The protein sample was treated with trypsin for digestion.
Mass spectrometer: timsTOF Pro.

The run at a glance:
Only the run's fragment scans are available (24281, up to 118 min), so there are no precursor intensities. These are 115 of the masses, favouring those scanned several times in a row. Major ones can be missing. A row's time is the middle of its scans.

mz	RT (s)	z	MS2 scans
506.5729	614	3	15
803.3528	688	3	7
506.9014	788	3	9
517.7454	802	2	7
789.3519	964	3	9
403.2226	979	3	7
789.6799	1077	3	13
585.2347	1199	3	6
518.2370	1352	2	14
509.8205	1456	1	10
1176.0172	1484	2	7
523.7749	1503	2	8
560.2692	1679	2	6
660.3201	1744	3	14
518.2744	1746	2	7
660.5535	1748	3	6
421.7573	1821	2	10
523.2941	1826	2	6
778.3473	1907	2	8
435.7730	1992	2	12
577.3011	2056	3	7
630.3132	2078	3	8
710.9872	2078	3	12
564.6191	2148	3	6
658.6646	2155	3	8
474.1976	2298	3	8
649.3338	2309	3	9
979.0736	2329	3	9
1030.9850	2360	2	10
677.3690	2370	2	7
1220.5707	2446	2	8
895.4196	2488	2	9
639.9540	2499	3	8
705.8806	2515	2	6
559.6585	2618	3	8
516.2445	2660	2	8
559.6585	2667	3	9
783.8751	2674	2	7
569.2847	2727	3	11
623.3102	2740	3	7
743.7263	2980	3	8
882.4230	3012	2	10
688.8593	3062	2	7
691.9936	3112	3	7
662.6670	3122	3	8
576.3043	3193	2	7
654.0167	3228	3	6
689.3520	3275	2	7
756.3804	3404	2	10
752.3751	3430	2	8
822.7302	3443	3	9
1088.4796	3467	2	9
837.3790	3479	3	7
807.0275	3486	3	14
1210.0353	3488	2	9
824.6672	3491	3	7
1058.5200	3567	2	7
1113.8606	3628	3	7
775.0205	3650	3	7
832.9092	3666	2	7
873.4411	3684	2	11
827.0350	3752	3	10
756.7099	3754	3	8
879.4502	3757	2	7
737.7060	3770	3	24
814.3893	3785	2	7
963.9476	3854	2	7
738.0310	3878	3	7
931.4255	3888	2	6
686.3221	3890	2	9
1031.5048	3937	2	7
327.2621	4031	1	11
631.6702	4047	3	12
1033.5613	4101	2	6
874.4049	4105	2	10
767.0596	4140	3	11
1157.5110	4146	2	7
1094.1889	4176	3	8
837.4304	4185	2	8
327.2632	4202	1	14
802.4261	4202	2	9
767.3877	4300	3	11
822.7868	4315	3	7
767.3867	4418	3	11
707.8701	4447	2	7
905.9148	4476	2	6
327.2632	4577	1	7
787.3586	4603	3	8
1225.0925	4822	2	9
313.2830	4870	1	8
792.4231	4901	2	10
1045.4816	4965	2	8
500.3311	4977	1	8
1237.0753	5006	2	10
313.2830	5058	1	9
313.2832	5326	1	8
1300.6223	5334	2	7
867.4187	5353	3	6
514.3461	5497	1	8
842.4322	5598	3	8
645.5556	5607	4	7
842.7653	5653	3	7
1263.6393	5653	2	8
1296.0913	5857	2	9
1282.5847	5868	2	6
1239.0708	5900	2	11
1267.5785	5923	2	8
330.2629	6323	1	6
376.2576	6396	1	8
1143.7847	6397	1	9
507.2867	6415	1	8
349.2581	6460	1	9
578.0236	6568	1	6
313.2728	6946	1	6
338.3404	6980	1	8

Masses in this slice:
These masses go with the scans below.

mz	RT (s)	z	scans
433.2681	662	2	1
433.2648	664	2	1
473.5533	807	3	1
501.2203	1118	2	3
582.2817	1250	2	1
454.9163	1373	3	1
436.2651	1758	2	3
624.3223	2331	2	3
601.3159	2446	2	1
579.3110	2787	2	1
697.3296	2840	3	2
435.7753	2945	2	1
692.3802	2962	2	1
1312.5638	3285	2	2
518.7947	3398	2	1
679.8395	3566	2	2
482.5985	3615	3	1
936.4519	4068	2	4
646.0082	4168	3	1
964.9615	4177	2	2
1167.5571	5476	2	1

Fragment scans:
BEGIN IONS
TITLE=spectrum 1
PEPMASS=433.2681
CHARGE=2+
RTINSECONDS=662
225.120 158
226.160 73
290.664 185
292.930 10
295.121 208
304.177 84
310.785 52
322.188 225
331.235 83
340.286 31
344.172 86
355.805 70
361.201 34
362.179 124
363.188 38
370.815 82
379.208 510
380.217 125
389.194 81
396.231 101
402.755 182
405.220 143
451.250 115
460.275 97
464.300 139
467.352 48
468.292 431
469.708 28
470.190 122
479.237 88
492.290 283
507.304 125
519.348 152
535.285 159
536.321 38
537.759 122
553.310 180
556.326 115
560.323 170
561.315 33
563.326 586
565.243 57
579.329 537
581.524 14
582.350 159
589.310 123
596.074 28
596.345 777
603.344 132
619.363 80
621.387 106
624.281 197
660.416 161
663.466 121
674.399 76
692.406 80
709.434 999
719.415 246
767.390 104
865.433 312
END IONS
Annotated peaks:
y3	331.235
y4	468.292
y5	596.345
y6	709.434
b7	719.415
y5-NH3	579.329
y6-NH3	692.406
int. HLA	322.188
int. IQH	379.208
int. IQHL	492.290
Call: GVIQHLAK - 75%

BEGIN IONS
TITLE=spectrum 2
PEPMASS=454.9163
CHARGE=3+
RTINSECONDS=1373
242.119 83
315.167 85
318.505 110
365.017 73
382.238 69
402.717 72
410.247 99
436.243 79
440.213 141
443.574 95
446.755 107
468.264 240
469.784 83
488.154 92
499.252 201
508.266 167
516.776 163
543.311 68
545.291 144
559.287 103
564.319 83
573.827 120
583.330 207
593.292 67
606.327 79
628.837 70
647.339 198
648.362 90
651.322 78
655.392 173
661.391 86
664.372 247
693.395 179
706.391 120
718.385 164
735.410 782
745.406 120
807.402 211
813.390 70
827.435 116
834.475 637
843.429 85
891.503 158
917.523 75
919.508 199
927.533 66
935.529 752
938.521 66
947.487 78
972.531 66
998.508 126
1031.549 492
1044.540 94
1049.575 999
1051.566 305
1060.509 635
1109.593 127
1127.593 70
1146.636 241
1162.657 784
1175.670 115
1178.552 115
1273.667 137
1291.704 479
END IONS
Annotated peaks:
y5	664.372
y6	735.410
y7	834.475
y8	935.529
y8^2+	468.264
y9	1049.575
y10	1162.657
y11	1291.704
y5-NH3	647.339
y6-NH3	718.385
y8-H2O	917.523
y9-H2O	1031.549
y9-NH3^2+	516.776
y11-H2O	1273.667
int. NTV	315.167
Call: AELNTVARPYTK - 99%

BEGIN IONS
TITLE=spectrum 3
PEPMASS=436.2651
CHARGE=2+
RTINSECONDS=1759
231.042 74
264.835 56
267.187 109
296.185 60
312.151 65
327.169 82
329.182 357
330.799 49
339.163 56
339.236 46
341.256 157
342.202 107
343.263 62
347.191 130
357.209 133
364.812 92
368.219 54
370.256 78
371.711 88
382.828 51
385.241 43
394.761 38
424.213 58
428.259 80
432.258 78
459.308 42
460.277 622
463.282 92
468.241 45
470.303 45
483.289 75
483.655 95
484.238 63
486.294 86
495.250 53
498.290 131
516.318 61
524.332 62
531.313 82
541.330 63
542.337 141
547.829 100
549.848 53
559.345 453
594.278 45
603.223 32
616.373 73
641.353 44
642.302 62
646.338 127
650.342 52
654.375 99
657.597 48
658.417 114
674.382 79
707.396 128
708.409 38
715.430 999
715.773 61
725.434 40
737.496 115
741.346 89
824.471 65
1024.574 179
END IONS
Annotated peaks:
y3	347.191
y4	460.277
y5	559.345
y6	658.417
y7	715.430
b7	654.375
y3-H2O	329.182
y5-H2O	541.330
b8-H2O	707.396
int. VIE	342.202
Call: GVGVVIEAK - 95%

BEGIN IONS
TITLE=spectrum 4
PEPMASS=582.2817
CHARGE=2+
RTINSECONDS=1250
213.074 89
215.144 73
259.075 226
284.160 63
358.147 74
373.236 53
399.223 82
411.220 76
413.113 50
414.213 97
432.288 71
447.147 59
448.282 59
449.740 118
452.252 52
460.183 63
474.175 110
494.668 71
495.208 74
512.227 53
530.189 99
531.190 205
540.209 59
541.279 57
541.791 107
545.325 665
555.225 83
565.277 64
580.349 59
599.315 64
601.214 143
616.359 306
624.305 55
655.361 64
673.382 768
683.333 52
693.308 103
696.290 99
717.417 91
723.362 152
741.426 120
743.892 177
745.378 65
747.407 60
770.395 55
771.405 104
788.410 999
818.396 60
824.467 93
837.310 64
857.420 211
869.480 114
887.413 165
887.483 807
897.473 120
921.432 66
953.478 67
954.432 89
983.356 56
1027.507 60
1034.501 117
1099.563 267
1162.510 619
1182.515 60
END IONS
Annotated peaks:
y4	448.282
y5	545.325
y6	616.359
y7	673.382
y8	788.410
y9	887.483
y10	1034.501
y7-H2O	655.361
y8-H2O	770.395
y9-H2O	869.480
b2-H2O	259.075
b3-H2O	358.147
b5-H2O	530.189
b6-H2O	601.214
int. PSTI	399.223
Call: EM(ox)VDGAPSTIK - 99%

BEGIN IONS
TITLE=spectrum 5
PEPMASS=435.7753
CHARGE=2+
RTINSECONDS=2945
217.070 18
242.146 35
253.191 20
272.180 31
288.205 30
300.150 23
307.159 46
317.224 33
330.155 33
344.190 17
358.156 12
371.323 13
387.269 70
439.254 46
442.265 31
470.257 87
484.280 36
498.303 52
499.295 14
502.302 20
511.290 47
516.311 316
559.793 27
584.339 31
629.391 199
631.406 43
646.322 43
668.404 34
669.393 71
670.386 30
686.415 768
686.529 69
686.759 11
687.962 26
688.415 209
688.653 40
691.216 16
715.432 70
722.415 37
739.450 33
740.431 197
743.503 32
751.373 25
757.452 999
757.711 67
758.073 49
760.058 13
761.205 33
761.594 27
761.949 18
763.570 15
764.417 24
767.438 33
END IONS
Annotated peaks:
y2	288.205
y3	387.269
y4	516.311
y5	629.391
y6	757.452
b2	242.146
b4	484.280
y4-H2O	498.303
y4-NH3	499.295
y6-H2O	739.450
y6-NH3	740.431
int. QLEV	470.257
Call: LQLEVIR - 99%

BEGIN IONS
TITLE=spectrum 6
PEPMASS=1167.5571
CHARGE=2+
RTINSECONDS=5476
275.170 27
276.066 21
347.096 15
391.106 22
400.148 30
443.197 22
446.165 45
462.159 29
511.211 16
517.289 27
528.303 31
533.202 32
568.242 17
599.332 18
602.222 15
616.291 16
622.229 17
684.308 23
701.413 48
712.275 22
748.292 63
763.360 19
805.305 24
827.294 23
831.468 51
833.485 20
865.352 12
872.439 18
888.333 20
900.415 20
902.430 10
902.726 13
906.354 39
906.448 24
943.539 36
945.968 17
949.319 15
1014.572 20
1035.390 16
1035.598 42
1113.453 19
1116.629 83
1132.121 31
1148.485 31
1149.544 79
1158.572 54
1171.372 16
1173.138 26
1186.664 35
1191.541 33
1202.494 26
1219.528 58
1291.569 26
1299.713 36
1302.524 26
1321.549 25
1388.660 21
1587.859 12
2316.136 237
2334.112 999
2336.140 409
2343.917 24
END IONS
Annotated peaks:
y3	275.170
y5	517.289
y7	701.413
y9	943.539
y10	1014.572
y12	1186.664
b3	347.096
b4	446.165
b5	533.202
b7	748.292
b8	805.305
b9	906.354
b10	1035.390
b11	1148.485
b12	1219.528
b6-H2O	602.222
b9-H2O	888.333
b12-NH3	1202.494
prec-H2O^2+	1158.572
Call: ADC(cam)VSSQGTELATALELAEIAGK - 90%

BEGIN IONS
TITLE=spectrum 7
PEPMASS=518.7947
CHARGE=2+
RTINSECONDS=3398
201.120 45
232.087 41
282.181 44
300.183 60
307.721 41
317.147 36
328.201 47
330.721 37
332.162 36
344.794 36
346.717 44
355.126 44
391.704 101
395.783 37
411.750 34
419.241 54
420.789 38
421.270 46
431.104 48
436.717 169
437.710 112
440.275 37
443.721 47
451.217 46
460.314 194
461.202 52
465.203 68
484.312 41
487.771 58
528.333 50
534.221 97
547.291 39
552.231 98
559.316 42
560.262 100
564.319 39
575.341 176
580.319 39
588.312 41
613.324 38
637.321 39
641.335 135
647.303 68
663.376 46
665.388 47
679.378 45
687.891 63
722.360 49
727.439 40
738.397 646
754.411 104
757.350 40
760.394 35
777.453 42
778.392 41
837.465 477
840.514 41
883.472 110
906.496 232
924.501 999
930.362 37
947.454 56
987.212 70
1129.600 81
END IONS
Annotated peaks: no ion series assigned
Call: no confident match

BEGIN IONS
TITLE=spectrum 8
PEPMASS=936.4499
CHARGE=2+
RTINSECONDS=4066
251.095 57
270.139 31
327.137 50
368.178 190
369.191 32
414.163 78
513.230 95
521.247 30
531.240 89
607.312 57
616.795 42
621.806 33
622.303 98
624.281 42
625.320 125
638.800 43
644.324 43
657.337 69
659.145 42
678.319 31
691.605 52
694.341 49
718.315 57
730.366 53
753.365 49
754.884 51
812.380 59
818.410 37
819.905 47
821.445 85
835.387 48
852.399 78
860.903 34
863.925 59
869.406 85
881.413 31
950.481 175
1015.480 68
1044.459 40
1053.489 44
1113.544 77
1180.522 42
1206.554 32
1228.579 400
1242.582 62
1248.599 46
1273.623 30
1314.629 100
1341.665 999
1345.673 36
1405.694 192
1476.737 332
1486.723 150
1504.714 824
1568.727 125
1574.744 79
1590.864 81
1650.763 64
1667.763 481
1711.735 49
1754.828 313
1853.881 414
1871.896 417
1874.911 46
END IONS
Annotated peaks:
y3	368.178
y4	531.240
y5	644.324
b6	625.320
b8	821.445
b9	950.481
b10	1113.544
b11	1228.579
b12	1341.665
b13	1504.714
b14	1667.763
b15	1754.828
y4-H2O	513.230
b3-H2O	270.139
b6-H2O	607.312
b13-H2O	1486.723
prec	1871.896
int. YYS	414.163
Call: VSTVTHPVEYDLYYSV - 99%

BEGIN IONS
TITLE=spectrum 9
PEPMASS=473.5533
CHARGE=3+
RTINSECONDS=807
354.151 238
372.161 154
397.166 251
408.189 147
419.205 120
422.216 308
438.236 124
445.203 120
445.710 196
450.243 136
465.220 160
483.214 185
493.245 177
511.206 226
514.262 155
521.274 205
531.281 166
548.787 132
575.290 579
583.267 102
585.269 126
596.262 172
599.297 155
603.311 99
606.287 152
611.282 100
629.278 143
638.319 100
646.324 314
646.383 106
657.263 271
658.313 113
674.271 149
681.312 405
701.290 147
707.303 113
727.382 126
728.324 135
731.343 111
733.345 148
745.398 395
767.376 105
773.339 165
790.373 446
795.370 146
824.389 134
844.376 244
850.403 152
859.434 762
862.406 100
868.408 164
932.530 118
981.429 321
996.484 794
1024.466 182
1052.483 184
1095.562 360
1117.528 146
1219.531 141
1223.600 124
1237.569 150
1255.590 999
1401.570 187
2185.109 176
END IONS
Annotated peaks:
y4	438.236
y5	575.290
y6	646.324
y7	745.398
y8	859.434
y9	996.484
y10	1095.562
y11	1255.590
y11^3+	419.205
b5	674.271
b6	773.339
b7	844.376
b8	981.429
b9	1052.483
a9	1024.466
int. C(cam)VH	397.166
int. VHNV	450.243
int. C(cam)VHN	511.206
Call: YC(cam)VHNVAHAYGK - 99%

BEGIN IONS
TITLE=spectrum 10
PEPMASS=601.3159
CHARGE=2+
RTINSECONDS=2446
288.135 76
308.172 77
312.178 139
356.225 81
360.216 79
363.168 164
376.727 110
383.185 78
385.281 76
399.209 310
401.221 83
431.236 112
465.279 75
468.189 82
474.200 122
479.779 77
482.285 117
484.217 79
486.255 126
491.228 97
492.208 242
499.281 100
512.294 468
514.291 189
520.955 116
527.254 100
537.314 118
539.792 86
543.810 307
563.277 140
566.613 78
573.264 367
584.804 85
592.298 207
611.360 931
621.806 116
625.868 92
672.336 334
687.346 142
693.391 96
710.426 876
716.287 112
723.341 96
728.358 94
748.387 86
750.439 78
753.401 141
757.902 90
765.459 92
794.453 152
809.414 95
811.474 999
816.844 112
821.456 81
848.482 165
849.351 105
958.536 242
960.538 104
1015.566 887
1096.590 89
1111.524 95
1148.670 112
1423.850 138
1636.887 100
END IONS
Annotated peaks:
y2	312.178
y3	399.209
y4	512.294
y5	611.360
y6	710.426
y7	811.474
y8	958.536
y8^2+	479.779
y9	1015.566
y10^2+	543.810
b5	492.208
y6-NH3	693.391
y7-NH3	794.453
y9-H2O^2+	499.281
b5-H2O	474.200
b6-H2O	573.264
b7-H2O	672.336
Call: DAGFTVVISHR - 99%

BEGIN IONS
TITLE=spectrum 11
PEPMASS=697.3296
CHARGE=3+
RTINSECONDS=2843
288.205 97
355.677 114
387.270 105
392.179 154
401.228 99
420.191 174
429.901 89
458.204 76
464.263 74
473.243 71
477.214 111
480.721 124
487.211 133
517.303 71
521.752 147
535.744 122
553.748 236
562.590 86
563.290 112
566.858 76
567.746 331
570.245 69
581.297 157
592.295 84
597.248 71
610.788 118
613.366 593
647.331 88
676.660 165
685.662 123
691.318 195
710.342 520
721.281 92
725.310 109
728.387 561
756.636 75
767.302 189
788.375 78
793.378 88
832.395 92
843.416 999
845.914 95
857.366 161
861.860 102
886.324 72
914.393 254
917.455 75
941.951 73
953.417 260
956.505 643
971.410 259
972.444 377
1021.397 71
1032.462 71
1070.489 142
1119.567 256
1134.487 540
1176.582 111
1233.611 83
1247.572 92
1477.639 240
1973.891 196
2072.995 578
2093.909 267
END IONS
Annotated peaks:
y2	288.205
y3	387.270
y5	613.366
y6	728.387
y7	843.416
y8	956.505
y9	1119.567
y10	1176.582
y11	1233.611
b6	581.297
b7	710.342
b7^2+	355.677
b8	857.366
b9	914.393
b10	971.410
b11	1134.487
b11^2+	567.746
b12	1247.572
b14	1477.639
b6-H2O	563.290
b8-CH4SO	793.378
b8-H2O^2+	420.191
b10-H2O	953.417
b10-H2O^2+	477.214
b11-CH4SO	1070.489
prec-H2O^3+	691.318
int. YLD	392.179
Call: LHTSAAEM(ox)GGYLDDPEVIR - 99%

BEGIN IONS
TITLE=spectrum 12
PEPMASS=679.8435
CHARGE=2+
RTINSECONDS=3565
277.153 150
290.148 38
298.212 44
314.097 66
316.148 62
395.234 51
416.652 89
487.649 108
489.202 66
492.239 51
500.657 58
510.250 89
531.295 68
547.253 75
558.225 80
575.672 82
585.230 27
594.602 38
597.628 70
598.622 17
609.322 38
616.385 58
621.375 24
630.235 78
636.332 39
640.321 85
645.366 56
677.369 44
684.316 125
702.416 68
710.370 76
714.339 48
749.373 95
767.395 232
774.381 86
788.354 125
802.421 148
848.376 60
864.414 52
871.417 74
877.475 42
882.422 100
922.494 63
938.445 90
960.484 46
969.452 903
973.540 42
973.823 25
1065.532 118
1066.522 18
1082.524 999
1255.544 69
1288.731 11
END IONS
Annotated peaks:
y3	395.234
y4	510.250
y5	609.322
y6	710.370
y7	767.395
y8	882.422
y9	969.452
y10	1082.524
b2	277.153
y4-H2O	492.239
y7-H2O	749.373
y8-H2O	864.414
int. ISD	316.148
Call: YLISDGTVDFTK - 99%

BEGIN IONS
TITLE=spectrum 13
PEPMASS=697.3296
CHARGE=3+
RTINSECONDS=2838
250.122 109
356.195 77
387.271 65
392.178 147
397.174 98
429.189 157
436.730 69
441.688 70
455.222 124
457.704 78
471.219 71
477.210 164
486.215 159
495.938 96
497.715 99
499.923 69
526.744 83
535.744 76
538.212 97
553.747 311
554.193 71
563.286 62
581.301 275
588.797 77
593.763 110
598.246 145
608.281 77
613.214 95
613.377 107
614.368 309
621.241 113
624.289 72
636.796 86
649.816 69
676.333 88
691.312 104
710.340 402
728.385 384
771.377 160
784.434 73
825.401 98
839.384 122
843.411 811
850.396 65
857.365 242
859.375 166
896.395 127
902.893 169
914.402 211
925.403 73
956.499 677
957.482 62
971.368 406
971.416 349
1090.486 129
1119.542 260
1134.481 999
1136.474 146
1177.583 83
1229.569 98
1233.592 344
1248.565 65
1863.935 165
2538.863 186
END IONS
The same precursor as scan 11 and at about the same time. Recurring here: scan 11's b11, y3, y5, y6, y7, y8, y9 and y11.
Annotated peaks:
y3	387.271
y5	613.377
y6	728.385
y7	843.411
y8	956.499
y9	1119.542
y10^2+	588.797
y11	1233.592
b6	581.301
b7	710.340
b8	857.365
b8^2+	429.189
b9	914.402
b9^2+	457.704
b10	971.416
b10^2+	486.215
b11	1134.481
b12^2+	624.289
y7-H2O	825.401
b6-H2O	563.286
b8-H2O	839.384
b9-CH4SO	850.396
b9-H2O	896.395
b10-H2O^2+	477.210
b12-H2O	1229.569
int. YLD	392.178
Call: LHTSAAEM(ox)GGYLDDPEVIR - 99%

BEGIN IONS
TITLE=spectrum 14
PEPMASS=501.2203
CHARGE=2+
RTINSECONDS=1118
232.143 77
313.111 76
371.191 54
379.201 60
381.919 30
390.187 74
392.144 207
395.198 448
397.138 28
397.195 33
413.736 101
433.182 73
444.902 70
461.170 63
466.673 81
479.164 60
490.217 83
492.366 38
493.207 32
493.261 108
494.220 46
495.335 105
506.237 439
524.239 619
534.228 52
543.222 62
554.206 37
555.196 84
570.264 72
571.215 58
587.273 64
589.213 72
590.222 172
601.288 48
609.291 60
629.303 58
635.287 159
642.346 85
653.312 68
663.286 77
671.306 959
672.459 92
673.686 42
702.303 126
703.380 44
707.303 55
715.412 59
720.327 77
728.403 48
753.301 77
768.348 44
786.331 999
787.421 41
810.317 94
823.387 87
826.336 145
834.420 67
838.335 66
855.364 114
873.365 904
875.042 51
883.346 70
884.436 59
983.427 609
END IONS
Annotated peaks:
y3	395.198
y4	524.239
y5	671.306
y6	786.331
y7	873.365
b3-H2O	313.111
b5-H2O	589.213
Call: QSDFEYGR - 99%

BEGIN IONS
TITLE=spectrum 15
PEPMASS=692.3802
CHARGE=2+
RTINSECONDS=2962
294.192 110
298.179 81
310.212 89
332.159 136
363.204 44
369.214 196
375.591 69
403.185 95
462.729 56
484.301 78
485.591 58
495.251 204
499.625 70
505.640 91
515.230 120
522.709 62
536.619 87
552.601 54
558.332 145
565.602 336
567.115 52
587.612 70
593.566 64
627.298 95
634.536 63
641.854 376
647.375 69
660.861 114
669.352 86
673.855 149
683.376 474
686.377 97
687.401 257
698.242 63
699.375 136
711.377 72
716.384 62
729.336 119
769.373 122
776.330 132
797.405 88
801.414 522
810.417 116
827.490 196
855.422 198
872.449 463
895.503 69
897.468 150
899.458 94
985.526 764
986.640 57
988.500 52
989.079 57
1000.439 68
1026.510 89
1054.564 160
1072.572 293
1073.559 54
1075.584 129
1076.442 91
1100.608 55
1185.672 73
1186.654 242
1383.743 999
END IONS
Annotated peaks:
y5	558.332
y6	686.377
y7	801.414
y8	872.449
y9	985.526
y10	1072.572
y11	1185.672
y12^2+	641.854
b9	897.468
y6-NH3	669.352
y8-NH3	855.422
y10-H2O	1054.564
prec-H2O^2+	683.376
prec	1383.743
Call: TPLSIADQAQLAR - 99%

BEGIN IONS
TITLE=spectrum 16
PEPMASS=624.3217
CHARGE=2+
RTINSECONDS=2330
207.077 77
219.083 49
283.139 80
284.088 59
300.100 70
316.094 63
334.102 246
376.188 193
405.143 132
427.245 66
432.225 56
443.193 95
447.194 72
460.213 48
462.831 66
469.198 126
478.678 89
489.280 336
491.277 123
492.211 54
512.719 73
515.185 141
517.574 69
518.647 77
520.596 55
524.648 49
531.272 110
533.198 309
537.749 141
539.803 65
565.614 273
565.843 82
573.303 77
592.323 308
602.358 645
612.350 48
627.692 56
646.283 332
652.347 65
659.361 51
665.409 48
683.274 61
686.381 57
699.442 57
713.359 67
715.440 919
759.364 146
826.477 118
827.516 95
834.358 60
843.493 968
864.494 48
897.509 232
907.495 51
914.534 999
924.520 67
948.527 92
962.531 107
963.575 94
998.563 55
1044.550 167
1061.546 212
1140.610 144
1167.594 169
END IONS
Annotated peaks:
y3	376.188
y4	489.280
y5	602.358
y6	715.440
y7	843.493
y8	914.534
b3	334.102
b4	405.143
b5	533.198
b6	646.283
b7	759.364
y7-NH3	826.477
y8-NH3	897.509
y9-NH3	1044.550
b3-H2O	316.094
b5-CH4SO	469.198
b5-H2O	515.185
prec-CH4SO^2+	592.323
Call: DAM(ox)AQILINSR - 99%

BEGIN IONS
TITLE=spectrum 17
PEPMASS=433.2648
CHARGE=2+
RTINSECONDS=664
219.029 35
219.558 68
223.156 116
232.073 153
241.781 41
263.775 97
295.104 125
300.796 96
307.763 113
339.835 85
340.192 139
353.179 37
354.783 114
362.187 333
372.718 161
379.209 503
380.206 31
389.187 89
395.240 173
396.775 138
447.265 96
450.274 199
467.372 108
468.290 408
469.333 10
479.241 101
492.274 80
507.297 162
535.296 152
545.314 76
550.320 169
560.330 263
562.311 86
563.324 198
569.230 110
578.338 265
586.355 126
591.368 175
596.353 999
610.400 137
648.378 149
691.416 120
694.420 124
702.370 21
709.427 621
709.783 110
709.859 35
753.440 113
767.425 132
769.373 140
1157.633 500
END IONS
Annotated peaks:
y4	468.290
y5	596.353
y6	709.427
b5	535.296
b6	648.378
a5	507.297
int. IQH	379.209
Call: GVIQHLAK - 90%

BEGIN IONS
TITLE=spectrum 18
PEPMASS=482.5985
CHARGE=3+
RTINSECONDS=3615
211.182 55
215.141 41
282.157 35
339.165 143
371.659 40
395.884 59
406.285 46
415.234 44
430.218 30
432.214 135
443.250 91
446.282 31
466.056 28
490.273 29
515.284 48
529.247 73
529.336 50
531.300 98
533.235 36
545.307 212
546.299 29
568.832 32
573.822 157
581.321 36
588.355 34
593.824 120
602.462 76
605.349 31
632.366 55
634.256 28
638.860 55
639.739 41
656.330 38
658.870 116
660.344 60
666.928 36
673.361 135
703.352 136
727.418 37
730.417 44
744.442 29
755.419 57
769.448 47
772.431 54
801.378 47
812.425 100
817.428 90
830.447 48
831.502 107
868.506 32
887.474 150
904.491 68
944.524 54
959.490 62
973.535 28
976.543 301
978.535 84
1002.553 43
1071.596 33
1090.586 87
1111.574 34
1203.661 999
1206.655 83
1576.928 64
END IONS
Annotated peaks:
y4	432.214
y5	545.307
y6	673.361
y7^2+	415.234
y8	976.543
y10^2+	573.822
y11	1203.661
y12^2+	658.870
y6-NH3	656.330
y7-NH3	812.425
y8-NH3	959.490
y9-H2O	1071.596
y11-NH3^2+	593.824
b4-H2O	339.165
b7-H2O	755.419
b10-H2O	1111.574
a2	215.141
Call: ELGGLFRQLDAAR - 99%

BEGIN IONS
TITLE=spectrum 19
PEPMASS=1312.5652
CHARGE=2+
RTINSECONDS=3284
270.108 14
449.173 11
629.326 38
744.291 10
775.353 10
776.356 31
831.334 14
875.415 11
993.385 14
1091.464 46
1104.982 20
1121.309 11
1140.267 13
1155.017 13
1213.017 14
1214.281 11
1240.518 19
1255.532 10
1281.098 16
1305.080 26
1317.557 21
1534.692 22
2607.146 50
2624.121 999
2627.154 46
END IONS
Annotated peaks:
y6	629.326
y7	776.356
y8	875.415
b10	1091.464
b12	1317.557
b8-H2O	831.334
Call: TTDVTGNC(cam)ELPEGVEM(ox)VM(ox)PGDNVK - 60%

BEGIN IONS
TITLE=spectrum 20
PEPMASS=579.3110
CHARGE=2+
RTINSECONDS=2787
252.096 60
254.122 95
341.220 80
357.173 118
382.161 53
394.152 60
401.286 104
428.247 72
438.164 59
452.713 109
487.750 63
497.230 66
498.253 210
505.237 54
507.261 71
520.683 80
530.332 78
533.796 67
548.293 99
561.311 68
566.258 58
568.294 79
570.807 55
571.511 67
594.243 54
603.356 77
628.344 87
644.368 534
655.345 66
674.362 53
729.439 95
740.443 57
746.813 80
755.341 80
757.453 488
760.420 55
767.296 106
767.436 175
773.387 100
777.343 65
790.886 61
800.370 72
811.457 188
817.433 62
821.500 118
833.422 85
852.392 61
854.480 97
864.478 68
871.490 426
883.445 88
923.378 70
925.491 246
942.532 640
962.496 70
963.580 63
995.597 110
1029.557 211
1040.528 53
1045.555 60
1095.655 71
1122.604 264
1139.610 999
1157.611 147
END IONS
Annotated peaks:
y3	401.286
y4	530.332
y5	644.368
y6	757.453
y7	871.490
y8	942.532
y9	1029.557
y7-NH3	854.480
y8-NH3	925.491
b5-NH3	497.230
prec-NH3^2+	570.807
int. LNE	357.173
Call: QSANLNELLR - 99%

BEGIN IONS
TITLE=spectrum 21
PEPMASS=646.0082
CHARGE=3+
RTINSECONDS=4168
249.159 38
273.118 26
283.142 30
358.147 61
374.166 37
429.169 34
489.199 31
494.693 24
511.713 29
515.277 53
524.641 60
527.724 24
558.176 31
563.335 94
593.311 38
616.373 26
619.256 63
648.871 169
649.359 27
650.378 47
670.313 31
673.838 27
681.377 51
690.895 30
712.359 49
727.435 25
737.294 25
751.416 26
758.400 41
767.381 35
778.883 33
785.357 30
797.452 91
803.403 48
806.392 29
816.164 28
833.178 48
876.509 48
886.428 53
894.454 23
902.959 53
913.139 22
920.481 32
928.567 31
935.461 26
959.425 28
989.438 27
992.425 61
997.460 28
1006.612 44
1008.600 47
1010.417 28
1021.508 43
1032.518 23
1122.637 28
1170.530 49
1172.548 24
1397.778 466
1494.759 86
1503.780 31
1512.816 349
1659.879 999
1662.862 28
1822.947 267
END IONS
Annotated peaks:
y10^2+	563.335
y12^2+	648.871
y13	1397.778
y14	1512.816
y15	1659.879
y16	1822.947
y7-NH3	797.452
y9-H2O	1006.612
y13-NH3^2+	690.895
y16-H2O^2+	902.959
b9-NH3	992.425
a2	249.159
int. TGN	273.118
int. TGNT	374.166
Call: LYFDTGNTPIAAVELRR - 90%

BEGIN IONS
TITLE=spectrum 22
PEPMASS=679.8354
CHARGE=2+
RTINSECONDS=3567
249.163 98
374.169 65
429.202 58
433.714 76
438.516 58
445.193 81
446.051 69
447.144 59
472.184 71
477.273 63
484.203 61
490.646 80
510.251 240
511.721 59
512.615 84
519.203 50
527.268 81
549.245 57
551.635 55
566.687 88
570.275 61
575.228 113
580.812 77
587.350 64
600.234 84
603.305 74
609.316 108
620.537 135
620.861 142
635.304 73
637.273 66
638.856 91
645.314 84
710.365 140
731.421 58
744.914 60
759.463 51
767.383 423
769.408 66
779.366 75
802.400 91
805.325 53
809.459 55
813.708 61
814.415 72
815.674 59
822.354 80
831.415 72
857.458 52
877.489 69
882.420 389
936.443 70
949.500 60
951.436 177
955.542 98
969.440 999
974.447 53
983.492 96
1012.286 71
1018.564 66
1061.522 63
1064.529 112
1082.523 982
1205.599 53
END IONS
Same precursor as scan 12 and at about the same time. Recurring here: that scan's y4, y5, y6, y7, y8, y9 and y10.
Annotated peaks:
y4	510.251
y5	609.316
y6	710.365
y7	767.383
y8	882.420
y9	969.440
y10	1082.523
y9-H2O	951.436
b8-H2O	831.415
Call: YLISDGTVDFTK - 99%

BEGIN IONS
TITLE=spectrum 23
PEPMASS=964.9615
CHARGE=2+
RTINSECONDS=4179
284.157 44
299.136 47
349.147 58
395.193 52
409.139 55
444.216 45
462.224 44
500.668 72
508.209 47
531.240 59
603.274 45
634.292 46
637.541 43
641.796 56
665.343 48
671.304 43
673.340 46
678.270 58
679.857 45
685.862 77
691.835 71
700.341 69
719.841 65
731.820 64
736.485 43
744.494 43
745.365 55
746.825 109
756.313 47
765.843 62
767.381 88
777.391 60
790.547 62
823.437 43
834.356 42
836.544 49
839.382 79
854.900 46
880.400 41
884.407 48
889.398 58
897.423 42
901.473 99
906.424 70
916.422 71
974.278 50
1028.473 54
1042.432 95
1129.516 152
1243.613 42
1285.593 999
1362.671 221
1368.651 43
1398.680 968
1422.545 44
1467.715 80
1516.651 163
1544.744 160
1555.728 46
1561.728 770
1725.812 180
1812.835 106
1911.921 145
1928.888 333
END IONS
Annotated peaks:
y4	531.240
b11	1285.593
b12	1398.680
b13	1561.728
b15^2+	906.424
b11-H2O^2+	634.292
b15-H2O^2+	897.423
Call: (cam)-VSTVTHPVEYDLYYSV - 30%

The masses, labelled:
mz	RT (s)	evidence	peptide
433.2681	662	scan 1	GVIQHLAK (uncertain)
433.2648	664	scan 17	GVIQHLAK
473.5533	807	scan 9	YC(cam)VHNVAHAYGK
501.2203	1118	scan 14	QSDFEYGR
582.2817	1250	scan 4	EM(ox)VDGAPSTIK
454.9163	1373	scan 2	AELNTVARPYTK
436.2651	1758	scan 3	GVGVVIEAK
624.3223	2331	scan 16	DAM(ox)AQILINSR
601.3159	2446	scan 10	DAGFTVVISHR
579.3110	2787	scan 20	QSANLNELLR
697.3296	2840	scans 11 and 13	LHTSAAEM(ox)GGYLDDPEVIR
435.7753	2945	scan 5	LQLEVIR
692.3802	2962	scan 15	TPLSIADQAQLAR
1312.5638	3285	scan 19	TTDVTGNC(cam)ELPEGVEM(ox)VM(ox)PGDNVK (uncertain)
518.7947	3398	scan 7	no label
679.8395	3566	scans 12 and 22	YLISDGTVDFTK
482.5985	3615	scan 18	ELGGLFRQLDAAR
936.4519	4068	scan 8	VSTVTHPVEYDLYYSV
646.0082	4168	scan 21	LYFDTGNTPIAAVELRR
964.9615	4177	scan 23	(cam)-VSTVTHPVEYDLYYSV (only a guess)
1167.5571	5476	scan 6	ADC(cam)VSSQGTELATALELAEIAGK